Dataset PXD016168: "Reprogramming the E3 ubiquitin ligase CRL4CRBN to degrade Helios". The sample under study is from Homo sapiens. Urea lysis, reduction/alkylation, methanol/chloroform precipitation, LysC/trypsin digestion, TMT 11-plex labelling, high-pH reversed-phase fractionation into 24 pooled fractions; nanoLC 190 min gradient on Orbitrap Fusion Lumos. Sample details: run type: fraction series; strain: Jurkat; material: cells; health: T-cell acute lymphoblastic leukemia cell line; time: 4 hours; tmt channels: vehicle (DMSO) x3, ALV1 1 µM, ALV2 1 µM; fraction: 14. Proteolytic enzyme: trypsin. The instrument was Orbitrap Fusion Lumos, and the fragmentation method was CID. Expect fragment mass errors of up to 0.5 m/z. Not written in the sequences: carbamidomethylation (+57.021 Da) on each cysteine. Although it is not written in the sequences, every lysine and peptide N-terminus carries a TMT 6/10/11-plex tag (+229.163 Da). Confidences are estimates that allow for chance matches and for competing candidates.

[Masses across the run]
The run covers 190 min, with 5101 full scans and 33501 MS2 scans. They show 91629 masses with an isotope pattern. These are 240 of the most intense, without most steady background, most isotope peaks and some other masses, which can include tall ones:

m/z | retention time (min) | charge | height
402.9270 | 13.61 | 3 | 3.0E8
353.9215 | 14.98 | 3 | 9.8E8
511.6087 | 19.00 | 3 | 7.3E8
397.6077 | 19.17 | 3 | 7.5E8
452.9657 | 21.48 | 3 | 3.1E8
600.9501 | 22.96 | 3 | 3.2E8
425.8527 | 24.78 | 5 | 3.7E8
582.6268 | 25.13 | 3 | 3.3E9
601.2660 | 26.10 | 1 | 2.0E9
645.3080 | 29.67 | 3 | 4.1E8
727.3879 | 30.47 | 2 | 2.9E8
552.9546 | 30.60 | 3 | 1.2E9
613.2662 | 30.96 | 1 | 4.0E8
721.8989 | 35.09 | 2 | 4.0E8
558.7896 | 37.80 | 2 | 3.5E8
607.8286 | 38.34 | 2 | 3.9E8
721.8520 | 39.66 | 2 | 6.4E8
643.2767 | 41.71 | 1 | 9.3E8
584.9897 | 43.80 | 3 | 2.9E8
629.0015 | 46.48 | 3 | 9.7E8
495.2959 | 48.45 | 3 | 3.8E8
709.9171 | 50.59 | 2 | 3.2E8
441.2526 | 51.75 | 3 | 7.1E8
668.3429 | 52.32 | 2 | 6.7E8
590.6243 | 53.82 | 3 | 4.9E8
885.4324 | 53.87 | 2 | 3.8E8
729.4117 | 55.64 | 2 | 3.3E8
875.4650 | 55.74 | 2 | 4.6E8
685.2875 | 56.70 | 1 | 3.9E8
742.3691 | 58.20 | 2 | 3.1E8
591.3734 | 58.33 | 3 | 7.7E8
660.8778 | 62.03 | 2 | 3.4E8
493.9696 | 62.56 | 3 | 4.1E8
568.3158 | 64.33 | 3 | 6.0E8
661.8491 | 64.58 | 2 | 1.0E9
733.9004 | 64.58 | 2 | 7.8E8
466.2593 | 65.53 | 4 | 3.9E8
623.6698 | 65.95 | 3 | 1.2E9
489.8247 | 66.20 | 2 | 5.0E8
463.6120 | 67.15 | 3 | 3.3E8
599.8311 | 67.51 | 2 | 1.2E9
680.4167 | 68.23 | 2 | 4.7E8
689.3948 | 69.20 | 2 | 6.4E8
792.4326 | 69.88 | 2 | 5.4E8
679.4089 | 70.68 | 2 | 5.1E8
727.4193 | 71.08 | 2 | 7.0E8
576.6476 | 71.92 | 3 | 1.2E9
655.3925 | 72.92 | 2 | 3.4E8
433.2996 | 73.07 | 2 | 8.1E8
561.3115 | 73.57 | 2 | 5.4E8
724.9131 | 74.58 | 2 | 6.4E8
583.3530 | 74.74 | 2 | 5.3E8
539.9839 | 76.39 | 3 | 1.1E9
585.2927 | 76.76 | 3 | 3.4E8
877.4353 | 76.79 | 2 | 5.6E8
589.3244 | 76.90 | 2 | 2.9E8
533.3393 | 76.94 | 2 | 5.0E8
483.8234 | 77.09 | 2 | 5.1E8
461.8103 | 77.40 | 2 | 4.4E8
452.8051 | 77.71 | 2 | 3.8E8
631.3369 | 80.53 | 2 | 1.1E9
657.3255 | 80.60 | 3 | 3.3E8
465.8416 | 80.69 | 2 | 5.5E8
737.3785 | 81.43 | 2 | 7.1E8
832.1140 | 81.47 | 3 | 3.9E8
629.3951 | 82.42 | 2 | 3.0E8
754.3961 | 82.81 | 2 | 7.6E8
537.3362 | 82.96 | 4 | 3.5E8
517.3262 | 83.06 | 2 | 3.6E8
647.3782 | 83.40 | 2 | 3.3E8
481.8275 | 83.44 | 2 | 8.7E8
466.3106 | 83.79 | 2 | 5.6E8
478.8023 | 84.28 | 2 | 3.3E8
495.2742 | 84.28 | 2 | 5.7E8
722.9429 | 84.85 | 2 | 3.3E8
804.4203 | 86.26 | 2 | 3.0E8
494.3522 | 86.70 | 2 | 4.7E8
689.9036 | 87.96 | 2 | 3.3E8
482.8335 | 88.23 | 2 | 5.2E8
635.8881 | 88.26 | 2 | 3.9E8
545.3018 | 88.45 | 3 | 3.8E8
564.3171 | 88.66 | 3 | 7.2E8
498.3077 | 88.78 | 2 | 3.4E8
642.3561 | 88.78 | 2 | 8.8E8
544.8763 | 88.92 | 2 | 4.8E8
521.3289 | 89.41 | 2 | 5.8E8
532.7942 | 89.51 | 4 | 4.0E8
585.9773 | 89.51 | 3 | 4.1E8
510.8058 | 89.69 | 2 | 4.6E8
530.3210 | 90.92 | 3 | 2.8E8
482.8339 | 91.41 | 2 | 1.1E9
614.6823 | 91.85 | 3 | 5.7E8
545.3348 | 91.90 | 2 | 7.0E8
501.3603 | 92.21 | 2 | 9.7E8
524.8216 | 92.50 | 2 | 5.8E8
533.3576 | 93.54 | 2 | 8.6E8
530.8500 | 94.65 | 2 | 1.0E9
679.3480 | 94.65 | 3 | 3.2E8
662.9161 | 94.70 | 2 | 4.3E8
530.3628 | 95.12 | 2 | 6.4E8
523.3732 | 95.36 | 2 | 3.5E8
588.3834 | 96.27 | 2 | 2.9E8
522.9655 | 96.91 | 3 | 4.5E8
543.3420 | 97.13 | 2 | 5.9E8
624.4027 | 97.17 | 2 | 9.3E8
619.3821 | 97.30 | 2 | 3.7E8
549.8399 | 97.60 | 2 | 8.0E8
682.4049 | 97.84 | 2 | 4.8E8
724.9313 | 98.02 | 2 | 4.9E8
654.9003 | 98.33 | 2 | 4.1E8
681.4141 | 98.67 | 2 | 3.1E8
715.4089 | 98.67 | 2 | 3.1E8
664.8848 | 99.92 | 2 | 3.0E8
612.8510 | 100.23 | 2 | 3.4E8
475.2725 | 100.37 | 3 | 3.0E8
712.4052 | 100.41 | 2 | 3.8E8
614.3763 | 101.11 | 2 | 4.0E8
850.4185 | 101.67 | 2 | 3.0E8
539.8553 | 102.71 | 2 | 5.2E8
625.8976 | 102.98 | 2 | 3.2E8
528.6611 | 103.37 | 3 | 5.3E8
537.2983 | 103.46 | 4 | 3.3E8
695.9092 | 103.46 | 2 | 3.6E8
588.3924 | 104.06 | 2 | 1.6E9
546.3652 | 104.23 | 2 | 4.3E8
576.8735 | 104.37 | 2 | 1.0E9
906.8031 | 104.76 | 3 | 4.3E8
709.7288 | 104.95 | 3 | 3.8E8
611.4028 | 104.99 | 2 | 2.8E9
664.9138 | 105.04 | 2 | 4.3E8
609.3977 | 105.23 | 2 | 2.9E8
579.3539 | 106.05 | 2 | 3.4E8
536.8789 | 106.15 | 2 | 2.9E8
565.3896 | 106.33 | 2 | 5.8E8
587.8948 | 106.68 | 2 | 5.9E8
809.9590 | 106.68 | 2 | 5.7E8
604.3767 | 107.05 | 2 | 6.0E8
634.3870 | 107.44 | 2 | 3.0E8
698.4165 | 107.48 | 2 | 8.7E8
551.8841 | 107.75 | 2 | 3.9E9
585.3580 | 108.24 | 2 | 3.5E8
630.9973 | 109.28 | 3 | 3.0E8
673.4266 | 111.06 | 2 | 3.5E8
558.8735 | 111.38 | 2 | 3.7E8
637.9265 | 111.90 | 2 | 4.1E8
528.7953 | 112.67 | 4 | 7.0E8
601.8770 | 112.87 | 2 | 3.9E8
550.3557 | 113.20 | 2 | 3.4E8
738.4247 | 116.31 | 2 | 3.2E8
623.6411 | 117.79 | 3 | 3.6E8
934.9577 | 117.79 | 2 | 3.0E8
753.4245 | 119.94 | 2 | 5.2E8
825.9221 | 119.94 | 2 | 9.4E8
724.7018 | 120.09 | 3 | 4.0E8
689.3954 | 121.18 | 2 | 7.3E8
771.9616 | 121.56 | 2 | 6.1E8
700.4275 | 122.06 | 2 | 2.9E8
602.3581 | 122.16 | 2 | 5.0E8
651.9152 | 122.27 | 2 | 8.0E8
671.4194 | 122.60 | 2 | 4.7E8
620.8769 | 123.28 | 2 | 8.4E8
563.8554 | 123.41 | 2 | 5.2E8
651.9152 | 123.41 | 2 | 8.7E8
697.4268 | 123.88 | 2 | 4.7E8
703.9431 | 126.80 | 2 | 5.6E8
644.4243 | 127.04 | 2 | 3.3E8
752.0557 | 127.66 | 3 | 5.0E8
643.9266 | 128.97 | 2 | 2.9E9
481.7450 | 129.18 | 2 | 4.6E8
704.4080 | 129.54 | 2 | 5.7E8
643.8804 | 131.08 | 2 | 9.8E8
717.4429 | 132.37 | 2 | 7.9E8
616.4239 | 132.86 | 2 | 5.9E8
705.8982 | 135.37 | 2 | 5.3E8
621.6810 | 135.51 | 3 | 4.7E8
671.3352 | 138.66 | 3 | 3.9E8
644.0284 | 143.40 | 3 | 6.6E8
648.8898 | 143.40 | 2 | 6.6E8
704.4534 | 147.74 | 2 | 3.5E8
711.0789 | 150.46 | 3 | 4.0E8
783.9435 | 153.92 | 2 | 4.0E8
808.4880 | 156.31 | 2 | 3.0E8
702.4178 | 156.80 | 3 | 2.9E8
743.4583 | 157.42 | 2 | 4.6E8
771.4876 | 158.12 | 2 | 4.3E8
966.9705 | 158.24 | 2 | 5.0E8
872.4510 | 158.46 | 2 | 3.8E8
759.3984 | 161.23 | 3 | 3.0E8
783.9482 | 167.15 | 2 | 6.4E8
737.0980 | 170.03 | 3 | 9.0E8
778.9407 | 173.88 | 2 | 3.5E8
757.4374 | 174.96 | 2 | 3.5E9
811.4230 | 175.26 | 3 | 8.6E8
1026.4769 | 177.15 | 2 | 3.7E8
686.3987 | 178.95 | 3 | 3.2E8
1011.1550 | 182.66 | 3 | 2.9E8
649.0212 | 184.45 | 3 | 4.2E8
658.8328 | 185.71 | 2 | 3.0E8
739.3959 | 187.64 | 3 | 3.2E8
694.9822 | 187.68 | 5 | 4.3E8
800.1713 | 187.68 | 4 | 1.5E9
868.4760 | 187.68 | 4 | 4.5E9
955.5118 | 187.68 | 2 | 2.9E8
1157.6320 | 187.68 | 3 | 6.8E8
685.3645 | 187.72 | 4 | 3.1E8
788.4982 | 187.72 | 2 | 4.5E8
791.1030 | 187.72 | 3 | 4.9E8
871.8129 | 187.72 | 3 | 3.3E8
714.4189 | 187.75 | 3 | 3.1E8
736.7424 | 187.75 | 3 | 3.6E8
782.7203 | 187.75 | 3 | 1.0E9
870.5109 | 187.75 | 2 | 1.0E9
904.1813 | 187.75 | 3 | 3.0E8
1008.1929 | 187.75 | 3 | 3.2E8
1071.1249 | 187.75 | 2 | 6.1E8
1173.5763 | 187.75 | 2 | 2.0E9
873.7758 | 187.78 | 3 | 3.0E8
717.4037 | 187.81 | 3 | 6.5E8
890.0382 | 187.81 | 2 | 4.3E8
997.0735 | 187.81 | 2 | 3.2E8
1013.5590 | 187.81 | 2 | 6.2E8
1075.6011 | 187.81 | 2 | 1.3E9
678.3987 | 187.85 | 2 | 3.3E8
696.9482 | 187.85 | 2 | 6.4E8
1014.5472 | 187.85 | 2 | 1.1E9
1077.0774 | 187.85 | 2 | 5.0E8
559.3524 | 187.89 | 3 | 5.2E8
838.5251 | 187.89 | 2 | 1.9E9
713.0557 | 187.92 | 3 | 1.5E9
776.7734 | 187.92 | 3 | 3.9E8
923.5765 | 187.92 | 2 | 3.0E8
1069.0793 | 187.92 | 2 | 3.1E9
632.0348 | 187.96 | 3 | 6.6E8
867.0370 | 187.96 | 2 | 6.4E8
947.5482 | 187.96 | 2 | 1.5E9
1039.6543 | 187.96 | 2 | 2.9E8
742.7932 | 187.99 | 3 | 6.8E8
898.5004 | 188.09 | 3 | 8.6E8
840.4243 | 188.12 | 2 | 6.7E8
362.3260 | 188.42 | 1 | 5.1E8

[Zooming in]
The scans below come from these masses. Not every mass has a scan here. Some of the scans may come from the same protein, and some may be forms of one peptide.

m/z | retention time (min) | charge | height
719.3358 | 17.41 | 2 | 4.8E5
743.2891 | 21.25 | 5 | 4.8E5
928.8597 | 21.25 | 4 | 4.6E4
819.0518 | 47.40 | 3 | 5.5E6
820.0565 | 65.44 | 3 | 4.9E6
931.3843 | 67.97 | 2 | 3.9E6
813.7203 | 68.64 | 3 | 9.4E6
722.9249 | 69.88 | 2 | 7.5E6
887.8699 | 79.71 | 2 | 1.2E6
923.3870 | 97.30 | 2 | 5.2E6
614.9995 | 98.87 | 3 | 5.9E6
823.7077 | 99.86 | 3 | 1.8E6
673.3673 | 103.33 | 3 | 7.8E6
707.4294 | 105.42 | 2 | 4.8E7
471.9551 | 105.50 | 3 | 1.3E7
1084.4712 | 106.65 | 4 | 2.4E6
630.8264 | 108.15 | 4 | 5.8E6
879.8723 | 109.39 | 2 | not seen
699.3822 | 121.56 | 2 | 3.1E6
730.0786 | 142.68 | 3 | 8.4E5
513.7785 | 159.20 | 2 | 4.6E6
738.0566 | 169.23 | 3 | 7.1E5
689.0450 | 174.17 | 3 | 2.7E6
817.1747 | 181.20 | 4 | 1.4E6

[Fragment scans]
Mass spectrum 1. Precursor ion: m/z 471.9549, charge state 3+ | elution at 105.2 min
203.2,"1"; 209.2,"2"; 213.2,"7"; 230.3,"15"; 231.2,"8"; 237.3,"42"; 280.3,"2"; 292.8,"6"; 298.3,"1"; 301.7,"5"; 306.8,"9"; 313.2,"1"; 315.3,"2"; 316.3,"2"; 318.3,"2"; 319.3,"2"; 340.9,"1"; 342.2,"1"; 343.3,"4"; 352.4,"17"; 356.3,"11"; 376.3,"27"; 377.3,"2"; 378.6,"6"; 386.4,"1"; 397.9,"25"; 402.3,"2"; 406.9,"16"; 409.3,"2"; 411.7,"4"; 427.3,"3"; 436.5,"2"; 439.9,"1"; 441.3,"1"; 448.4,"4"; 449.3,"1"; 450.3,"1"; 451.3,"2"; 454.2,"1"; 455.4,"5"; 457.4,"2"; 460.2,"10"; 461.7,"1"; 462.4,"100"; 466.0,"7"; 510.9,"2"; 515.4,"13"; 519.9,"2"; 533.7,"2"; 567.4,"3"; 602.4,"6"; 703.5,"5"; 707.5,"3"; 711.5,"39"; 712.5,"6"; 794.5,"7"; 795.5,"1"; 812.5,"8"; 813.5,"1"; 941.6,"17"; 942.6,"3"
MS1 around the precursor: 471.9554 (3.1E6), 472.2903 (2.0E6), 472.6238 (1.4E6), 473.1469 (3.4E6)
Putative IDs:
1) WVPVTEPK	0.99
Peak assignments:
462.4: b6-H2O^2
237.3: y2^2
711.5: b4
376.3: y1
397.9: b5-H2O^2
941.6: b6
352.4: y4^2
406.9: b5^2
515.4: b2
356.3: b4^2
306.8: b3^2
812.5: b5
794.5: b5-H2O
602.4: y3
712.5: b4+i
455.4: y2-H2O
301.7: y3^2
703.5: y4
343.3: y4-H2O^2
942.6: b6+i
377.3: y1+i
813.5: b5+i
795.5: b5-H2O+i

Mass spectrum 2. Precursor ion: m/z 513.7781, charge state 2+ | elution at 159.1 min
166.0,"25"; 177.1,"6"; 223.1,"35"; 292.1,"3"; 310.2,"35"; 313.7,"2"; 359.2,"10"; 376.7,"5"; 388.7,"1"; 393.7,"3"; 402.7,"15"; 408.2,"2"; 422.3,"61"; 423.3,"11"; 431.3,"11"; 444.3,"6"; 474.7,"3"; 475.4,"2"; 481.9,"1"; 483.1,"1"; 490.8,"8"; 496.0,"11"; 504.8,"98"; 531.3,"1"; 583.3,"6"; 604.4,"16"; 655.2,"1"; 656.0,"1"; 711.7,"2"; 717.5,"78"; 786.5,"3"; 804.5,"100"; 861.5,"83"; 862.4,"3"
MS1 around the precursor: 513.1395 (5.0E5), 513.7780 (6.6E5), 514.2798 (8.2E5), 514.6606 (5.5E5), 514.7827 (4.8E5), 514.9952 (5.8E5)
Putative IDs:
1) TLCLSGF	0.99
Peak assignments:
804.5: b5
504.8: parent-H2O^2
861.5: b6
717.5: b4
223.1: y2
310.2: y3
166.0: y1
604.4: b3
423.3: y4
583.3: y5
444.3: b2
862.4: b6+i
292.1: y3-H2O
786.5: b5-H2O

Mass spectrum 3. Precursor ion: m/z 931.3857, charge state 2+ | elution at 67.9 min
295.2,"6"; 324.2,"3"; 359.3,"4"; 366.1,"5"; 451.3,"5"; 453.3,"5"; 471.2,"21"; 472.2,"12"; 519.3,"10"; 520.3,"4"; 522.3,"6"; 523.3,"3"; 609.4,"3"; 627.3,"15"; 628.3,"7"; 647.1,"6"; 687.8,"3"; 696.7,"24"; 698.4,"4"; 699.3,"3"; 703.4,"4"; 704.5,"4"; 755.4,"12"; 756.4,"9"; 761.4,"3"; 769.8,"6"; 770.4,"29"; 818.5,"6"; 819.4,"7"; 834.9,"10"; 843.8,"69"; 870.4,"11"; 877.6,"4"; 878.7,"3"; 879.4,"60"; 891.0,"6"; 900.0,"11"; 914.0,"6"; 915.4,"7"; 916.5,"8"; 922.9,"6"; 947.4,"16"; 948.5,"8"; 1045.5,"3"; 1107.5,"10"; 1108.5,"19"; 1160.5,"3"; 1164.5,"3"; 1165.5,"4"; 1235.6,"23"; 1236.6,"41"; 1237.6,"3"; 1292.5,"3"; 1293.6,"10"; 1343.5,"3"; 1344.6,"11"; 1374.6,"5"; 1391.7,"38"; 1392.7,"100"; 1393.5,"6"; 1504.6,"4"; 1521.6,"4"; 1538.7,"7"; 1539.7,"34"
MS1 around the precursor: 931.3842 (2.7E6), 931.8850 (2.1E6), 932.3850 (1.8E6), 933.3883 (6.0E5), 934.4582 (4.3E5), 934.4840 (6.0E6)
Putative IDs:
1) ECPSDECGAGVFM[+15.9949]AS	0.99
Peak assignments:
1391.7: b11
1235.6: b9
471.2: y4
947.4: b6
627.3: y6
755.4: y8
1107.5: b7
519.3: b2
948.5: b6+i
915.4: y9
1538.7: b12
628.3: y6+i
818.5: b5
1374.6: b11-NH3
453.3: y4-H2O
520.3: b2+i
359.3: b1
698.4: y7
703.4: b4
609.4: y6-H2O
1292.5: b10
324.2: y3
1343.5: y13
1164.5: b8

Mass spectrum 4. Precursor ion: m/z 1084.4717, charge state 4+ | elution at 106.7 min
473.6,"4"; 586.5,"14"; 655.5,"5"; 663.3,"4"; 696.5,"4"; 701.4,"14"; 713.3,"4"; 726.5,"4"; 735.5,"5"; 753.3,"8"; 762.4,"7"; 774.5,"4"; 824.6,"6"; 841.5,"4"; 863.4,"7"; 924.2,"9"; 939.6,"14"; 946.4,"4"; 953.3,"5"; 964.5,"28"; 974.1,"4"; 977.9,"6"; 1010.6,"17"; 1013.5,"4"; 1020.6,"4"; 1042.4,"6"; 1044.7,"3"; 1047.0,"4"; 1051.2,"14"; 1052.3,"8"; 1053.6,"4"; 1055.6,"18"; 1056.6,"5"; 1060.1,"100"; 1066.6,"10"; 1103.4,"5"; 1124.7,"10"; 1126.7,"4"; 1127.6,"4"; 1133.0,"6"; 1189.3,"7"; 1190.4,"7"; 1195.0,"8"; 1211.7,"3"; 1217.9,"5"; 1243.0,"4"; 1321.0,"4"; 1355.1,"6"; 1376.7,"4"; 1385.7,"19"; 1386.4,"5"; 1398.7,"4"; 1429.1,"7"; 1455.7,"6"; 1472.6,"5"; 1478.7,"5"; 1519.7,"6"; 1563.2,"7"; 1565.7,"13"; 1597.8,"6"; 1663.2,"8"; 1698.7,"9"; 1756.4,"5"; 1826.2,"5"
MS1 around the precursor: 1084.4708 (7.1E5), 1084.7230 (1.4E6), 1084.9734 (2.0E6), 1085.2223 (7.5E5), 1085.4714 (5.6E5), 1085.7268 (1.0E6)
Putative IDs:
1) CGSEVTTPENSSSPGMMDMHDDNSNQSSIADAS[+79.9663]PIK	0.98
Peak assignments:
1060.1: parent-H3PO4^4
964.5: b7
1385.7: y23^2
1010.6: y7
586.5: y3
939.6: y6
1565.7: b13
1124.7: y29^3
924.2: y23^3
1698.7: b30^2
1663.2: b29^2
753.3: y4
1563.2: b27^2
863.4: b6
1429.1: y24^2
1190.4: b9
762.4: b5
1597.8: b28-H2O^2
1519.7: b26^2
1355.1: b23^2
1455.7: b25^2
824.6: y5
735.5: y4-H2O
1826.2: b33-H3PO4^2
1472.6: y25^2
1756.4: b31^2
1478.7: b12
655.5: y4-H3PO4
1243.0: y20^2
841.5: y6-H3PO4
1398.7: b24^2
1376.7: y23-H2O^2
663.3: b4
726.5: y5-H3PO4

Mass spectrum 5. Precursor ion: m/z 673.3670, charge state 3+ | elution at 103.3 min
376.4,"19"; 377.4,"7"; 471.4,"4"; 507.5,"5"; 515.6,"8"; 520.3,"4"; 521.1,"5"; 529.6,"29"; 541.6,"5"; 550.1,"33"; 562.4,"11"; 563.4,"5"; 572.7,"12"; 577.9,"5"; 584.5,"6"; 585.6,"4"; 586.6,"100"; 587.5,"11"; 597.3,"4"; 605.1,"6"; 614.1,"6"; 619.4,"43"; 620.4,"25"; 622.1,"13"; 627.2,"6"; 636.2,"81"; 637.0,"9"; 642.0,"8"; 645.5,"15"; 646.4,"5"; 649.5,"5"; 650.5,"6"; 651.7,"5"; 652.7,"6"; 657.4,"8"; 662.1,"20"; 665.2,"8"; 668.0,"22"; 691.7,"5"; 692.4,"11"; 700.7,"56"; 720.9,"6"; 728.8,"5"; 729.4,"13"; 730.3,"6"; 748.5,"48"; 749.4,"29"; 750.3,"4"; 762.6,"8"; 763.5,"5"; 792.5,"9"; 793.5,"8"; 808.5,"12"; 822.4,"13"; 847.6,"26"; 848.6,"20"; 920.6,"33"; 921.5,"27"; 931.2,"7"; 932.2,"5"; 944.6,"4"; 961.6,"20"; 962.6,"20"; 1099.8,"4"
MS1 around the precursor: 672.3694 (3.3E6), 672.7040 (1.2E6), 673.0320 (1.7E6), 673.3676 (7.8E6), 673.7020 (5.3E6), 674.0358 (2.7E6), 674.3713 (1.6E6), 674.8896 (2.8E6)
Putative IDs:
1) AGSSIFQHNVEGWK	0.99
Peak assignments:
586.6: b9^2
636.2: b10^2
700.7: b11^2
748.5: y4
619.4: y3
550.1: y7^2
920.6: b7
749.4: y4+i
529.6: b8^2
847.6: y5
961.6: y6
376.4: y1
645.5: b5
562.4: y2
792.5: b6
377.4: y1+i
614.1: y8^2
563.4: y2+i
646.4: b5+i
944.6: y6-NH3

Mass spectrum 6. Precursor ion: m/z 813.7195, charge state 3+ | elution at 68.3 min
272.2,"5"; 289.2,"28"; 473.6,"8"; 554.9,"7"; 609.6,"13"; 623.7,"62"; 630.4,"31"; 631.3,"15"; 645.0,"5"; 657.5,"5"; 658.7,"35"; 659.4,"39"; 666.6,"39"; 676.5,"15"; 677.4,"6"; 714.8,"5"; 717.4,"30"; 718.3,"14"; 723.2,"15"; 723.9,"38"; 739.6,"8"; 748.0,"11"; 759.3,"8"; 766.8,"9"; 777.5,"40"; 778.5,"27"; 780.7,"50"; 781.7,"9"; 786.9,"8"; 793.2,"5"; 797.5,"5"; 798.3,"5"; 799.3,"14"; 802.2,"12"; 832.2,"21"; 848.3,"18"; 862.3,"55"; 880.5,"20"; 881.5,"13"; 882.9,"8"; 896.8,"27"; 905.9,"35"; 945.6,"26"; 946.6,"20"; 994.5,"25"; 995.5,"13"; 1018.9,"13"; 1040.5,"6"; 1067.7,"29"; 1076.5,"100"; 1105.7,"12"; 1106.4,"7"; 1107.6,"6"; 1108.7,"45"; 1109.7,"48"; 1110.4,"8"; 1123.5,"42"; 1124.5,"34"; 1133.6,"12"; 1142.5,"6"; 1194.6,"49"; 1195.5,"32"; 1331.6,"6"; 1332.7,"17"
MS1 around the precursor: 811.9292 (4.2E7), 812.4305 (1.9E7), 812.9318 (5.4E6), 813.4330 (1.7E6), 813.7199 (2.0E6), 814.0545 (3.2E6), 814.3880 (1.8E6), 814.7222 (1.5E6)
Putative IDs:
1) MTTLTPAYHAENYSPEDNR	0.99
Peak assignments:
623.7: b9^2
862.3: b13^2
780.7: b12^2
1194.6: y10
1108.7: b8
1123.5: y9
777.5: b5
666.6: y11^2
658.7: b10^2
905.9: b14^2
1124.5: y9+i
1195.5: y10+i
630.4: y5
717.4: y6
289.2: y2
945.6: b7
994.5: y8
832.2: y14^2
880.5: y7
723.2: b11^2
631.3: y5+i
676.5: b4
718.3: y6+i
881.5: y7+i
995.5: y8+i
1018.9: b16^2
748.0: y12^2
473.6: b7^2
1106.4: y9-NH3
1331.6: y11
677.4: b4+i
1107.6: y9-NH3+i
657.5: y11-H2O^2
272.2: y2-NH3

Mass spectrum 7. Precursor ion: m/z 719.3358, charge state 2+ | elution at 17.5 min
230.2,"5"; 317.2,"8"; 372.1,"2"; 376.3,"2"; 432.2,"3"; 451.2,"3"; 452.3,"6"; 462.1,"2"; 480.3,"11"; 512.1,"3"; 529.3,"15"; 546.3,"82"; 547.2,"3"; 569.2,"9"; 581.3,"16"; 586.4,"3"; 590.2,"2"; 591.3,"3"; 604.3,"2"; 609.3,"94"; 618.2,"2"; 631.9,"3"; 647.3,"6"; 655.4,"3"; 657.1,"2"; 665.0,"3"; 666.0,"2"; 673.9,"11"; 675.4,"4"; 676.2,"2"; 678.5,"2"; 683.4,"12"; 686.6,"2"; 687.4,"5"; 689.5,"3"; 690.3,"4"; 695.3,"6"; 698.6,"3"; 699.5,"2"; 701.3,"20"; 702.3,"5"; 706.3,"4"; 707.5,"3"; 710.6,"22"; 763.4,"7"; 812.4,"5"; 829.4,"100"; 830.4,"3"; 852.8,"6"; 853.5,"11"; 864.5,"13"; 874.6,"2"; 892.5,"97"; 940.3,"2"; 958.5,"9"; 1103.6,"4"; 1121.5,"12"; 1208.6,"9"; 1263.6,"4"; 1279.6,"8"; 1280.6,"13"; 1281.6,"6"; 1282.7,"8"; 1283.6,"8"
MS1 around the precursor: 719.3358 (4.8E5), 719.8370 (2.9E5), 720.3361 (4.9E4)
Putative IDs:
1) SYEPGEPNCR	0.99
Peak assignments:
829.4: y7
892.5: b6
609.3: b3
546.3: y4
710.6: parent-H2O^2
581.3: a3
529.3: y4-NH3
864.5: a6
1121.5: y9
480.3: b2
958.5: y8
317.2: b1
763.4: b5
452.3: a2
812.4: y7-NH3
675.4: y5
706.3: b4
1263.6: b9
547.2: y4+i
830.4: y7+i
591.3: b3-H2O
432.2: y3-NH3
874.6: b6-H2O
676.2: y5+i
678.5: a4

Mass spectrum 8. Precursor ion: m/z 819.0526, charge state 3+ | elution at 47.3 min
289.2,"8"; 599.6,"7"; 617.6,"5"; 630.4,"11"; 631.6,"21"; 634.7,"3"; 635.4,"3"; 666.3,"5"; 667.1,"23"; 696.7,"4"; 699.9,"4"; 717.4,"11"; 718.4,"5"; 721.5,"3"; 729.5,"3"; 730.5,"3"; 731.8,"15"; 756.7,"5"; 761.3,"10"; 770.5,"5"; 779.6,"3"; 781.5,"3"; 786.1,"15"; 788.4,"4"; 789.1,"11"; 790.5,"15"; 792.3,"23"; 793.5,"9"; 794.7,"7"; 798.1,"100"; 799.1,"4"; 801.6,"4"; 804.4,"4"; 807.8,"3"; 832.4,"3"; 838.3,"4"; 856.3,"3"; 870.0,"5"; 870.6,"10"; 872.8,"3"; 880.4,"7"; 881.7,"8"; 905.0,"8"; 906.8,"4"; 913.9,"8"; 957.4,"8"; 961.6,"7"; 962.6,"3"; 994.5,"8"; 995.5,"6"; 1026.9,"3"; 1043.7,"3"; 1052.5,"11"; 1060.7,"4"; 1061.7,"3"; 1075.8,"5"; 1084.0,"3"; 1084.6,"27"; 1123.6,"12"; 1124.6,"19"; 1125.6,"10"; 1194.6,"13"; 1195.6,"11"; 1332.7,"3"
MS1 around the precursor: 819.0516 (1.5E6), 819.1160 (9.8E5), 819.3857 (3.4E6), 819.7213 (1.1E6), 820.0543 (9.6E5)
Compared with scan 6, this peptide measures about 16.00 Da heavier. Recurring here: that scan's y2, y5, y6, y7, y8, y9, y10 and y11^2. Shifted by that mass, divided by the ion's charge: that scan's b7 to 961.6, b8 to 1124.6, b9^2 to 631.6, b10^2 to 667.1, b12^2 to 788.4.
Putative IDs:
1) M[+15.9949]TTLTPAYHAENYSPEDNR	0.99
Peak assignments:
667.1: b10^2
631.6: b9^2
1124.6: b8
731.8: b11^2
1194.6: y10
1123.6: y9
717.4: y6
1195.6: y10+i
630.4: y5
1125.6: b8+i
994.5: y8
289.2: y2
913.9: b14^2
961.6: b7
880.4: y7
995.5: y8+i
718.4: y6+i
870.0: b13^2
666.3: y11^2
788.4: b12^2
1084.0: b17^2
779.6: b12-H2O^2
1332.7: b10
962.6: b7+i

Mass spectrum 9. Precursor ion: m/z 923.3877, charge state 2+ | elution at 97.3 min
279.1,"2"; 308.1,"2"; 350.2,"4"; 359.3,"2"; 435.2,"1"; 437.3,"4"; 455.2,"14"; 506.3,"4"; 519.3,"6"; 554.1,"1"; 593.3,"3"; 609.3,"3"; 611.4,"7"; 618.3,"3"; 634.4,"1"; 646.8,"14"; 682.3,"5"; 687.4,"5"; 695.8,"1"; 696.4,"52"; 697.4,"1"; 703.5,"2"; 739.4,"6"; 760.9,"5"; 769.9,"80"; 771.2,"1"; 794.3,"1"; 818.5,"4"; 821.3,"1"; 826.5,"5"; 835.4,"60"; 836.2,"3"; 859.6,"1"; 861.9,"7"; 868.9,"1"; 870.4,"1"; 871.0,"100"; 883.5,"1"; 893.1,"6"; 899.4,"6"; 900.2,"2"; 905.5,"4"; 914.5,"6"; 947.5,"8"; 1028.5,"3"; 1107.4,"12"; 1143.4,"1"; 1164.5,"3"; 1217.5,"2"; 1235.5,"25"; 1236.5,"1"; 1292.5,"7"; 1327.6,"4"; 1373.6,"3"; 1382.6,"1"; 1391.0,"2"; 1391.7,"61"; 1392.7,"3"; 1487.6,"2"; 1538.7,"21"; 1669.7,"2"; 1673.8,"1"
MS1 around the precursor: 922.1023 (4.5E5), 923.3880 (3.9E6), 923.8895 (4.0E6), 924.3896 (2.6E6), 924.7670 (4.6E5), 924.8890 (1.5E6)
Compared with scan 3, this peptide measures about 16.00 Da lighter. Shared peaks include that scan's b5, b6, b7, b8, b9, b10, b11 and b12. Shifted by that mass: scan 3's y3 to 308.1, y4 to 455.2, y6 to 611.4, y7 to 682.3, y8 to 739.4.
Putative IDs:
1) ECPSDECGAGVFMAS	0.99
Peak assignments:
1391.7: b11
1235.5: b9
1538.7: b12
455.2: y4
1107.4: b7
947.5: b6
611.4: y6
1292.5: b10
899.4: y9
914.5: parent-H2O^2
739.4: y8
519.3: b2
682.3: y7
437.3: y4-H2O
1327.6: y13
818.5: b5
1392.7: b11+i
1373.6: b11-H2O
1164.5: b8
1028.5: y10
593.3: y6-H2O
308.1: y3
359.3: b1
1487.6: y14
900.2: y9+i
1669.7: b13
1217.5: b9-H2O
1236.5: b9+i

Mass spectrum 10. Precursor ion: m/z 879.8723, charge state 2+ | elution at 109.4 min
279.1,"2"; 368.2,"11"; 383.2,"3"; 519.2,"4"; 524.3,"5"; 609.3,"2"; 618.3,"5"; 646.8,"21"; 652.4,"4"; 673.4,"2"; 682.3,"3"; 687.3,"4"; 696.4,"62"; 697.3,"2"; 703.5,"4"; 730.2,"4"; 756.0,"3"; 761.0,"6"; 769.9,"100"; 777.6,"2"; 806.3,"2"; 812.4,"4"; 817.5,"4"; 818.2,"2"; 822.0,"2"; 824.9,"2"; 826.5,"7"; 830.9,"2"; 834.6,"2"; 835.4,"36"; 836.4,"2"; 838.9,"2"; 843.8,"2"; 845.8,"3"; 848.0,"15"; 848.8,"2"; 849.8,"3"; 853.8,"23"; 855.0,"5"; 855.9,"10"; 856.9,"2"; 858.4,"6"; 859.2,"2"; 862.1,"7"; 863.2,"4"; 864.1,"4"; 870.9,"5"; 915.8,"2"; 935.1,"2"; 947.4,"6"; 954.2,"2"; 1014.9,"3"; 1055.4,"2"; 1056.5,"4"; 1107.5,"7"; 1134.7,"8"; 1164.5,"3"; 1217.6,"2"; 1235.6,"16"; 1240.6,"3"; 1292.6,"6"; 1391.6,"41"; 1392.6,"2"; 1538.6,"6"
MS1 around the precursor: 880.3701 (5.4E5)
Compared with scan 9, the neutral mass is about 87.03 Da lighter. Shared peaks include scan 9's b5, b6, b7, b8, b9, b10, b11 and b12. Moved by the same mass: that scan's y4 to 368.2 (y3 here), y6 to 524.3 (y5 here), y8 to 652.4 (y7 here), y9 to 812.4 (y8 here), y13 to 1240.6 (y12 here).
Putative IDs:
1) ECPSDECGAGVFMA	0.99
Peak assignments:
1391.6: b11
1235.6: b9
368.2: y3
1107.5: b7
947.4: b6
1538.6: b12
1292.6: b10
524.3: y5
870.9: parent-H2O^2
519.2: b2
812.4: y8
703.5: b4
1056.5: y10
652.4: y7
1240.6: y12
1164.5: b8
818.2: b5
1392.6: b11+i
1217.6: b9-H2O

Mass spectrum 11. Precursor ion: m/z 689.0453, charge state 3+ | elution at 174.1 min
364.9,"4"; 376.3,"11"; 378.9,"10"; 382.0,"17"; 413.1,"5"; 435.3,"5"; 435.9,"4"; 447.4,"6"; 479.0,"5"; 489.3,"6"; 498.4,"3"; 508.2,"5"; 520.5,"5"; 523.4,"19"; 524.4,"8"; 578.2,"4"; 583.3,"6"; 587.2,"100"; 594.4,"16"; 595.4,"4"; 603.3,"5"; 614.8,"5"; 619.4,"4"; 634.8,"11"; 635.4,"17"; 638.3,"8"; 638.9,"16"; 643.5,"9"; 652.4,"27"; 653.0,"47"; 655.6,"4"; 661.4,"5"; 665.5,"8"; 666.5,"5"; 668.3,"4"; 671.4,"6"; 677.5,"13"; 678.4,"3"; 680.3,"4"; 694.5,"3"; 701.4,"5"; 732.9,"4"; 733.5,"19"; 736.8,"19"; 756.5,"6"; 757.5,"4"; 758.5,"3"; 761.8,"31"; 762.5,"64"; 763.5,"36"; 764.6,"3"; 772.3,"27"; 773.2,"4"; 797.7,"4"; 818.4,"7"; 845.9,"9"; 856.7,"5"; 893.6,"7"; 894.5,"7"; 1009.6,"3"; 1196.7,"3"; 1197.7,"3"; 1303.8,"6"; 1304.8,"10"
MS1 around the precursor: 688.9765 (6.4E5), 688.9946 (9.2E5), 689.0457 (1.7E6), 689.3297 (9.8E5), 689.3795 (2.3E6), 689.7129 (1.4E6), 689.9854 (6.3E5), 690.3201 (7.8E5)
Putative IDs:
1) IEFHISTDMPAAFK	0.99
Peak assignments:
587.2: b8^2
762.5: y5
763.5: y5+i
652.4: b9^2
772.3: b12^2
523.4: y2
736.8: b11^2
382.0: y5^2
594.4: y3
376.3: y1
378.9: b4^2
845.9: b13^2
643.5: b9-H2O^2
665.5: y4
524.4: y2+i
893.6: y6
756.5: b4
1303.8: b9
447.4: y6^2
435.3: b5^2
666.5: y4+i
595.4: y3+i
619.4: b3
655.6: y10^2
1196.7: y9
1197.7: y9+i

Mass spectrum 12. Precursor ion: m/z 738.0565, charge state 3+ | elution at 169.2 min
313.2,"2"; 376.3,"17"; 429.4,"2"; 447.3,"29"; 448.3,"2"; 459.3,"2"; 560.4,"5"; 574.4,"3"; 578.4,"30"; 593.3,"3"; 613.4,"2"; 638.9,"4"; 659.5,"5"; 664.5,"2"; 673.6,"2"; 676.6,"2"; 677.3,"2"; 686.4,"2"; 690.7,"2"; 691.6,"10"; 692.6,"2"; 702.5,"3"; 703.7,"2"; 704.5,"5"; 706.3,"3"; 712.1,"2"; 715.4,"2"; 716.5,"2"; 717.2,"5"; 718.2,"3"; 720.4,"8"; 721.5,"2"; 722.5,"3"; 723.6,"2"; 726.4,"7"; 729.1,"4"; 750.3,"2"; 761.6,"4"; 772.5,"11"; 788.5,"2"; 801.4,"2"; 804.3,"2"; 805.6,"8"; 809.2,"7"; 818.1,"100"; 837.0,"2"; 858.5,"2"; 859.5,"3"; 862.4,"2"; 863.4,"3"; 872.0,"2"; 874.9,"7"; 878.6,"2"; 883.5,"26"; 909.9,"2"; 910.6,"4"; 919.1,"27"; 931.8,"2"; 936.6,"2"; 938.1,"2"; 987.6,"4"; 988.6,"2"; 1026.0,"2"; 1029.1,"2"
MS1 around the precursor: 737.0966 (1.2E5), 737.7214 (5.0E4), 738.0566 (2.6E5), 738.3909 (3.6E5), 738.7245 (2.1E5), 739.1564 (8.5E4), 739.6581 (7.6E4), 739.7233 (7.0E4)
Putative IDs:
1) ASASLLSQCEMNLMAK	0.99
Peak assignments:
818.1: b13^2
578.4: y3
447.3: y2
919.1: b15^2
883.5: b14^2
376.3: y1
772.5: b6
691.6: y4
805.6: y5
659.5: b5
704.5: b11^2
560.4: y3-H2O
987.6: b8
638.9: b10^2
761.6: b12^2
859.5: b7
574.4: b9^2
677.3: y9^2
692.6: y4+i
936.6: y6
448.3: y2+i
988.6: b8+i

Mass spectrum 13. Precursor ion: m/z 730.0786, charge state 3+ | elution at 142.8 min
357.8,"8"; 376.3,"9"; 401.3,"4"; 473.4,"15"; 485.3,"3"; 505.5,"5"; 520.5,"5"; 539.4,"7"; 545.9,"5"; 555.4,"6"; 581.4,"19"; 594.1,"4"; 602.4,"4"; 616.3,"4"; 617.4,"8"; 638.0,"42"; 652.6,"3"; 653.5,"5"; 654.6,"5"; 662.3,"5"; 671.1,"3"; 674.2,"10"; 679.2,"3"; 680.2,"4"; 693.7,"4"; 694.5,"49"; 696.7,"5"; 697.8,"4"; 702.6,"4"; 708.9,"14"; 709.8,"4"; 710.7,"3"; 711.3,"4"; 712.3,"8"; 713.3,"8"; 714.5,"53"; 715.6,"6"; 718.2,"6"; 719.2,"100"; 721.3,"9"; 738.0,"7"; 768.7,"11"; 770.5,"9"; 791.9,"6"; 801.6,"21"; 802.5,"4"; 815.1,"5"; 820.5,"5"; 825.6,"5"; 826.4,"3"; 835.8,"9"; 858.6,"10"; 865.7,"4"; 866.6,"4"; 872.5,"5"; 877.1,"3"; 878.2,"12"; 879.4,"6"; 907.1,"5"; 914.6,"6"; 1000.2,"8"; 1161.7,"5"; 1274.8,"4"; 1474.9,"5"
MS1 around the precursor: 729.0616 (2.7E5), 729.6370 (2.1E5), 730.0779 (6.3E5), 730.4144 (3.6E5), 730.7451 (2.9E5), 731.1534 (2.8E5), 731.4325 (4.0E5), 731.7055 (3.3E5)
Putative IDs:
1) RPMEFEAALLSPGSPK	0.99
Peak assignments:
714.5: y5
694.5: b10^2
638.0: b9^2
801.6: y6
581.4: b8^2
473.4: y2
858.6: b14^2
376.3: y1
357.8: y5^2
617.4: y4
738.0: b11^2
715.6: y5+i
914.6: y7
907.1: b15^2
1474.9: b11
872.5: b5-H2O
815.1: b13^2
1161.7: b8
545.9: b7^2
401.3: y6^2
1274.8: b9
802.5: y6+i

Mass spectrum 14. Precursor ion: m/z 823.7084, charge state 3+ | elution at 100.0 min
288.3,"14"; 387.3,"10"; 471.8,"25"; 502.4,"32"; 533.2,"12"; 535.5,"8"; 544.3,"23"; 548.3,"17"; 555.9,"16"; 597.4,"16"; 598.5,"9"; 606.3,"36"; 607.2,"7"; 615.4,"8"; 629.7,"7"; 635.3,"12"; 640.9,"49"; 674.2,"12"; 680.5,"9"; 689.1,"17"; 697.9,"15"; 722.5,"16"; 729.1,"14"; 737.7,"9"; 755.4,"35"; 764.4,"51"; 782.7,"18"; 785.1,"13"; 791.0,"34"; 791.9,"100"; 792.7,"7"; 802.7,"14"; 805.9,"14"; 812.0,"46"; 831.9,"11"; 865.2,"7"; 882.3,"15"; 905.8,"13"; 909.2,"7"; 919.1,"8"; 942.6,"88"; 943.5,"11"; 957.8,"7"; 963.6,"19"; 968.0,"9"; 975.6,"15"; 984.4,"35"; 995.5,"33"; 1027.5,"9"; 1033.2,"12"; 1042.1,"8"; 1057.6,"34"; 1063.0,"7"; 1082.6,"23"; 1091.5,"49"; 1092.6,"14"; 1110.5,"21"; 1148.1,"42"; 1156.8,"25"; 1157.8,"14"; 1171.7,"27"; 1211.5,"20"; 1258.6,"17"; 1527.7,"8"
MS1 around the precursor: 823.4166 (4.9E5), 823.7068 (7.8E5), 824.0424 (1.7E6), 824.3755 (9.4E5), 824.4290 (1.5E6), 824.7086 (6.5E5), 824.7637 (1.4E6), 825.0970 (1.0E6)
Putative IDs:
1) CSASSCLDTSNDPDDLDVLR	0.99
Peak assignments:
942.6: y8
764.4: b12^2
1091.5: b18^2
640.9: b10-H2O^2
1148.1: b19^2
606.3: b9^2
984.4: b16^2
755.4: b12-H2O^2
1057.6: y9
995.5: b7
502.4: y4
1171.7: y10
471.8: y8^2
1082.6: b18-H2O^2
1110.5: b8
1211.5: b9
548.3: b3
1258.6: y11
597.4: y5-H2O
722.5: b5
555.9: b8^2
975.6: b16-H2O^2
882.3: b6
697.9: b11-H2O^2
288.3: y2
729.1: y13-H2O^2
1033.2: b17-H2O^2
635.3: b4
943.5: y8+i
387.3: y3
737.7: y13^2
680.5: y12^2
598.5: y5-H2O+i
1042.1: b17^2
1527.7: b12
615.4: y5
919.1: b15-H2O^2
909.2: y16-H2O^2
629.7: y11^2

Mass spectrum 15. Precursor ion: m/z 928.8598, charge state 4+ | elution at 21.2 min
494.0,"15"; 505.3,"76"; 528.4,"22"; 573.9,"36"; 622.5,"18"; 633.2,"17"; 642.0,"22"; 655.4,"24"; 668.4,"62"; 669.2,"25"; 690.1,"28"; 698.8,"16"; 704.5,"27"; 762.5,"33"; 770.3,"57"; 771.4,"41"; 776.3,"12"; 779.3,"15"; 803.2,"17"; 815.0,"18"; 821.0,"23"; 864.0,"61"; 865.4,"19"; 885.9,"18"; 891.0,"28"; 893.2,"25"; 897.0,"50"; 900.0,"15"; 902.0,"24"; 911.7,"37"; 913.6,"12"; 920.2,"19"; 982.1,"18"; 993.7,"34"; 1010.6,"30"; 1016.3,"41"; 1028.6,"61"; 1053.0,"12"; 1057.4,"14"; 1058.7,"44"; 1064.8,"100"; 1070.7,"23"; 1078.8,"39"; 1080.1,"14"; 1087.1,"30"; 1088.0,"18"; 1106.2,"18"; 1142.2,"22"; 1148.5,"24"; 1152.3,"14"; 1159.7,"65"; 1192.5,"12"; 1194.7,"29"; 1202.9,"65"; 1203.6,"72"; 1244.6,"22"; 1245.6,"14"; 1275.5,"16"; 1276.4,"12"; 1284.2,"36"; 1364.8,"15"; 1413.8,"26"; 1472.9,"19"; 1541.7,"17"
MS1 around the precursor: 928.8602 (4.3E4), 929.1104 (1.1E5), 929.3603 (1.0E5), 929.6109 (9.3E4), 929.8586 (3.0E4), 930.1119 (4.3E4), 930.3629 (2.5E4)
Putative IDs:
1) CDQHTDCYSCTANTNDCHWCNDHCVPR	0.99
Peak assignments:
505.3: b2
1202.9: y19^2
668.4: y5
1028.6: y16^2
770.3: b4
1078.8: y17^2
1284.2: y20^2
573.9: b7^2
1087.1: b16^2
669.2: y5+i
655.4: b8^2
622.5: y9^2
633.2: b3
698.8: b9^2
494.0: b6^2
1057.4: y8

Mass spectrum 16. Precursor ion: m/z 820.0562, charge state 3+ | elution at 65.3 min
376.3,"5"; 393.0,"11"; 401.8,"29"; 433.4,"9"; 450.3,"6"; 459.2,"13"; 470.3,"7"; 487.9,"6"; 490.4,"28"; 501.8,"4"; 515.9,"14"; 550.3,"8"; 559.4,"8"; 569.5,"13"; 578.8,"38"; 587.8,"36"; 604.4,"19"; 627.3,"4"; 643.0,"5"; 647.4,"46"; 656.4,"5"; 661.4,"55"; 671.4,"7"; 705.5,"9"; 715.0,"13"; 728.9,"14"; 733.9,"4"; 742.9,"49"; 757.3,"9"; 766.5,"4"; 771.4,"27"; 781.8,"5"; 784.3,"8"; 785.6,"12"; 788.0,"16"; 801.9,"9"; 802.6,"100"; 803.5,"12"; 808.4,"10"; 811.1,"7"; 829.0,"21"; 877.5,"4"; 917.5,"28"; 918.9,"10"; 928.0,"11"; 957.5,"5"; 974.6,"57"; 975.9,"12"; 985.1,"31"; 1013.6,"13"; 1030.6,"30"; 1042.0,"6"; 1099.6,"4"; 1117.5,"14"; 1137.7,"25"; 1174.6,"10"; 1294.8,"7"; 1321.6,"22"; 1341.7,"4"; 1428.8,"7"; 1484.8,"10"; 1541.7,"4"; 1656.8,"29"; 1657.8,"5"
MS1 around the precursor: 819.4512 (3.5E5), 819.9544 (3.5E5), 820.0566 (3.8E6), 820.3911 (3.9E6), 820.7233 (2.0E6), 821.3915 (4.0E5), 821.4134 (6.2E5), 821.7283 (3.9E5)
Putative IDs:
1) HCETCISGFYGDPTNGGK	0.99
Peak assignments:
802.6: y6
974.6: y8
661.4: b9^2
742.9: b10^2
587.8: b8^2
985.1: b15^2
1030.6: b6
401.8: y6^2
1656.8: b12
917.5: y7
490.4: y3
771.4: b11^2 or y13^2
1137.7: y9
1321.6: b9
829.0: b12^2
604.4: y4
515.9: b6^2
1117.5: b7
569.5: y9^2
715.0: y12^2
1013.6: b16^2
459.2: b5^2 or y7^2
975.9: b15-H2O^2
803.5: y6+i
785.6: y6-NH3
928.0: b14^2
1174.6: b8
918.9: b14-H2O^2
1484.8: b10
433.4: y2
757.3: b4
705.5: y5
559.4: b7^2
1428.8: y12
671.4: y11^2
1042.0: b17^2
487.9: y8^2
376.3: y1
643.0: y10^2
1657.8: b12+i
656.4: b3
1099.6: b7-H2O
877.5: b13^2
733.9: b10-H2O^2
1341.7: y11
1541.7: b11

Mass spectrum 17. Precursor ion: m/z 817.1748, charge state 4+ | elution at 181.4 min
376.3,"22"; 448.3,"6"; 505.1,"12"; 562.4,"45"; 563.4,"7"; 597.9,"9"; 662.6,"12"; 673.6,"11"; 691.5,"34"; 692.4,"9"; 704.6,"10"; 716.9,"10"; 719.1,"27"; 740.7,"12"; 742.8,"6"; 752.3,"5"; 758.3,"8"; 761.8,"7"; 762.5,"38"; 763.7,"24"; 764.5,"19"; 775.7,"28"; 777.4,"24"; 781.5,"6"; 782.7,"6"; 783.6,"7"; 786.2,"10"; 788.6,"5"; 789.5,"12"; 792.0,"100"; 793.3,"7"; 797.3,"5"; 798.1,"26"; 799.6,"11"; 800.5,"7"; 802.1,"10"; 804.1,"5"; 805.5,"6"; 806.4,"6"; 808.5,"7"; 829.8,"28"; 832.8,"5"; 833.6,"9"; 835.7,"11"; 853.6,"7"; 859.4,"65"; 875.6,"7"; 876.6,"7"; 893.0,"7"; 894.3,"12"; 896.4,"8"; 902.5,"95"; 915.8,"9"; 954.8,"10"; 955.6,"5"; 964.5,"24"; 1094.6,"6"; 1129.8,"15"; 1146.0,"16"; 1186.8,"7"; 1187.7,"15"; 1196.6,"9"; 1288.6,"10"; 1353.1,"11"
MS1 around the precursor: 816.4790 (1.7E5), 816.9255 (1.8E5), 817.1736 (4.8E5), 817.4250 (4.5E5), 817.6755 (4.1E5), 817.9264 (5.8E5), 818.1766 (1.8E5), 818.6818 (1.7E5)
Putative IDs:
1) VDTVNHLADELIN[+0.9840]SGHSDAATIAEWK	0.75
2) VDTVN[+0.9840]HLADELINSGHSDAATIAEWK	0.05
Too few site-determining ions to place the modification firmly.
Peak assignments, assuming the first:
902.5: b24^3
859.4: y14^2 or b23^3
562.4: y2
762.5: y4
691.5: y3
775.7: b12^2
719.1: b11^2
798.1: b21^3
964.5: b16-H2O^2 or b25^3
763.7: y4+i
376.3: y1
1146.0: b20^2
1129.8: y19^2
505.1: b7^2
740.7: b19^3 or b5-H2O
662.6: b10^2
835.7: b22^3
716.9: b18^3
1288.6: b23^2
692.4: y3+i
597.9: b9^2
915.8: y15^2
876.6: b14^2
563.4: y2+i
875.6: y5
448.3: b6^2
832.8: b13^2

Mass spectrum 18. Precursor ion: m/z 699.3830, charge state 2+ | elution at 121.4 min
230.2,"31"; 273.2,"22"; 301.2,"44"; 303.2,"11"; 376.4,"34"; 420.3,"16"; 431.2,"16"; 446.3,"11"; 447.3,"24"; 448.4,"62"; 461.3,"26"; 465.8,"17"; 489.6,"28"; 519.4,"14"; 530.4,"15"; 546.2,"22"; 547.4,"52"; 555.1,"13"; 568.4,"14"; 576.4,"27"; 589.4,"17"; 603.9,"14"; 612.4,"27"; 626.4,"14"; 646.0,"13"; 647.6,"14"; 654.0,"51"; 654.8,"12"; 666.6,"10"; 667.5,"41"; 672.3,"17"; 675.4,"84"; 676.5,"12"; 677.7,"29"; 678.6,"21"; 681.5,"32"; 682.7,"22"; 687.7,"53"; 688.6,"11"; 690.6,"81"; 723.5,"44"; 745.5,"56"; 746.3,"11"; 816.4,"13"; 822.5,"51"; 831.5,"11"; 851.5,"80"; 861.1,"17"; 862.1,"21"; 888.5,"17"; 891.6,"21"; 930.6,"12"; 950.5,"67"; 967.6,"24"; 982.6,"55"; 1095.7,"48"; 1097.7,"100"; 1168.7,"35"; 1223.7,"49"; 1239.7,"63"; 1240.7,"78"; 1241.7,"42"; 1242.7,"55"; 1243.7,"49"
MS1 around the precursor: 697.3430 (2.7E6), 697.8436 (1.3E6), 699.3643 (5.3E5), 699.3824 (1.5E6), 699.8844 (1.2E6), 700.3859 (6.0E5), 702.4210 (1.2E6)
Putative IDs:
1) AFVQFCIQR	0.99
Peak assignments:
1097.7: y8
675.4: b4
690.6: parent-H2O^2
851.5: y6
950.5: y7
448.4: b2
982.6: b6
547.4: b3
822.5: b5
1223.7: b8
1095.7: b7
723.5: y5
301.2: b1
576.4: y4
273.2: a1
420.3: a2
519.4: a3
676.5: b4+i
303.2: y2

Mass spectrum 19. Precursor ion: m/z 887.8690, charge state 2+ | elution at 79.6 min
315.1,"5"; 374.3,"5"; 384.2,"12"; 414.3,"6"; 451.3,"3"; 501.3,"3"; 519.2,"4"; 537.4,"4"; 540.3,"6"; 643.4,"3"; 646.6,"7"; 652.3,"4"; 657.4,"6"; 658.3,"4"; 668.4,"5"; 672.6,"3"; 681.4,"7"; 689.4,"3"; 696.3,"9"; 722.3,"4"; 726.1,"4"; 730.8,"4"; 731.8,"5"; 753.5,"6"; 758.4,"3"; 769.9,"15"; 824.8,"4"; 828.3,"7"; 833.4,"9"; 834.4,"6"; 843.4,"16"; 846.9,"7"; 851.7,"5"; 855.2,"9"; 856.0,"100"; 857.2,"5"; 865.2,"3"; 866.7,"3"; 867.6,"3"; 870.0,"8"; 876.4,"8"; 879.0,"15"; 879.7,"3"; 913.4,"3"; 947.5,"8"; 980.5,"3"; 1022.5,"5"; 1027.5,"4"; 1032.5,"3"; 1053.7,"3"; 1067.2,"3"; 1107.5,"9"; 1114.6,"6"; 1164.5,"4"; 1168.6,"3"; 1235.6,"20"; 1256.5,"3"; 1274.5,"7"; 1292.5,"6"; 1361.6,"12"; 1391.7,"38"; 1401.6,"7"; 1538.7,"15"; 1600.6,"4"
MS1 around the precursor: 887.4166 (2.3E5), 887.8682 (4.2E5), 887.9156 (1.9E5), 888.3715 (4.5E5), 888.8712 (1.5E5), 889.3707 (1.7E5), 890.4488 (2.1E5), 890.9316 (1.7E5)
Compared with scan 10, the neutral mass is about 15.99 Da heavier. Shared peaks include scan 10's b2, b6, b7, b8, b9, b10, b11 and b12. Shifted by that mass: that scan's y3 to 384.2, y5 to 540.3, y7 to 668.4, y8 to 828.3, y12 to 1256.5.
Putative IDs:
1) ECPSDECGAGVFM[+15.9949]A	0.99
Peak assignments:
1391.7: b11
1235.6: b9
1538.7: b12
879.0: parent-H2O^2
384.2: y3
1107.5: b7
947.5: b6
828.3: y8
1274.5: b10-H2O
540.3: y5
1292.5: b10
668.4: y7
519.2: b2
1164.5: b8
1256.5: y12
501.3: b2-H2O

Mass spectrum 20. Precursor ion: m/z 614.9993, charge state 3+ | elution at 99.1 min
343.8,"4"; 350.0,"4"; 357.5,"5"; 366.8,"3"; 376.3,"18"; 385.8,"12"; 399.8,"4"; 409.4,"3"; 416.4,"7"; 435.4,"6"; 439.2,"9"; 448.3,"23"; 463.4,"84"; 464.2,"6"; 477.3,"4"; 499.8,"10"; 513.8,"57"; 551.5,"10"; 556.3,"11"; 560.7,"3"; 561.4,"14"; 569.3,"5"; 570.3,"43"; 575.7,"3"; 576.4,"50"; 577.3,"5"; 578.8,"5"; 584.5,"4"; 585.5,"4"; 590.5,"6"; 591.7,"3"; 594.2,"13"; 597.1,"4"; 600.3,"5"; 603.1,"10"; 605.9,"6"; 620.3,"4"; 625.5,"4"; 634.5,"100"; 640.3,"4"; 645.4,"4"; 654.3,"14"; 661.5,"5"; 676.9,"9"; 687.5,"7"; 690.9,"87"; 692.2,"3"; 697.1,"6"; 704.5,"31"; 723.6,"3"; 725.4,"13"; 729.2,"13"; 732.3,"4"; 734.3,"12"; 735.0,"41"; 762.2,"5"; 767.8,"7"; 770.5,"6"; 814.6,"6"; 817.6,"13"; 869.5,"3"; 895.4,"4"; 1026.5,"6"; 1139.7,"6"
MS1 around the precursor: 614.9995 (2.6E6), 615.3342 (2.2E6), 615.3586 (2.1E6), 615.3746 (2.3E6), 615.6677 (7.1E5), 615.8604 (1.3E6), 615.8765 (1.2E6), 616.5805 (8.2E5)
Putative IDs:
1) DYHSYMLQISK	0.99
Peak assignments:
634.5: b8^2
690.9: b9^2
463.4: y2
513.8: b6^2
576.4: y3
570.3: b7^2
704.5: y4
448.3: b5^2
376.3: y1
561.4: b7-H2O^2
725.4: b10-H2O^2
817.6: y5
734.3: b10^2
556.3: y7^2
439.2: b5-H2O^2
1139.7: b7
1026.5: b6
577.3: y3+i
645.4: b3
732.3: b4
895.4: b5
366.8: b4^2
409.4: y5^2

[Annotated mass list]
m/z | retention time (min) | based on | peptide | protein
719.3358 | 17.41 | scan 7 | SYEPGEPNCR | RNPC3
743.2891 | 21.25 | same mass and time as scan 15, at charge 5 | CDQHTDCYSCTANTNDCHWCNDHCVPR | ATRN
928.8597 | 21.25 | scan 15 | CDQHTDCYSCTANTNDCHWCNDHCVPR | ATRN
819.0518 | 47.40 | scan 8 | M[+15.9949]TTLTPAYHAENYSPEDNR | NADSYN1
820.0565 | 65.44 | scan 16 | HCETCISGFYGDPTNGGK | ATRN
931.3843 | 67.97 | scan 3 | ECPSDECGAGVFM[+15.9949]AS | RPS27A
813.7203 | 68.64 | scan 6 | MTTLTPAYHAENYSPEDNR | NADSYN1
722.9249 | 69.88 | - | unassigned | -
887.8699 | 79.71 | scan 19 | ECPSDECGAGVFM[+15.9949]A | RPS27A
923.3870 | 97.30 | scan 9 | ECPSDECGAGVFMAS | RPS27A
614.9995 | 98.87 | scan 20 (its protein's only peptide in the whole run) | DYHSYMLQISK | SUPT7L (rests on one peptide)
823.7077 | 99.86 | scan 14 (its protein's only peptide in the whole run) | CSASSCLDTSNDPDDLDVLR | SNAPC4 (rests on one peptide)
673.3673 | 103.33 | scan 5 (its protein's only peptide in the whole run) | AGSSIFQHNVEGWK | ST8SIA4 (rests on one peptide)
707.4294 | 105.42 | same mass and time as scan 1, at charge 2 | WVPVTEPK | BCL7A
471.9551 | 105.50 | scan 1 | WVPVTEPK | BCL7A
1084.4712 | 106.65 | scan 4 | CGSEVTTPENSSSPGMMDMHDDNSNQSSIADAS[+79.9663]PIK | BCL7A
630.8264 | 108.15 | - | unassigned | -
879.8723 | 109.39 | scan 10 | ECPSDECGAGVFMA | RPS27A
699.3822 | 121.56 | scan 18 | AFVQFCIQR | NADSYN1
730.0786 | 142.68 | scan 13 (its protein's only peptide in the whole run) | RPMEFEAALLSPGSPK | AKIRIN1 (rests on one peptide)
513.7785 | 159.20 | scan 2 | TLCLSGF | CTSD
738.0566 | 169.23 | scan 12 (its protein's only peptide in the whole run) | ASASLLSQCEMNLMAK | KIF7 (rests on one peptide)
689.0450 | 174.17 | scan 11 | IEFHISTDMPAAFK | RNPC3
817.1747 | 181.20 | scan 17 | VDTVNHLADELIN[+0.9840]SGHSDAATIAEWK (site uncertain) | SPTBN1

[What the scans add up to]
- Scans 1 and 4: 2 peptides of B-cell CLL/lymphoma 7 protein family member A (BCL7A, Q4VC05). These scans cover residues 48-55 and 71-106 of its 210 residues.
- Scans 3, 9, 10 and 19: 2 peptides of Ubiquitin-ribosomal protein eS31 fusion protein (RPS27A, P62979). These scans cover residues 120-134 of its 156 residues.
- Scans 6, 8 and 18: 2 peptides of Glutamine-dependent NAD(+) synthetase (NADSYN1, Q6IA69). These scans cover residues 549-557 and 650-668 of its 706 residues.
- Scans 7 and 11: 2 peptides of RNA-binding region-containing protein 3 (RNPC3, Q96LT9). These scans cover residues 321-334 and 412-421 of its 517 residues.
- Scans 15 and 16: 2 peptides of Attractin (ATRN, O75882). These scans cover residues 704-730 and 1088-1105 of its 1429 residues.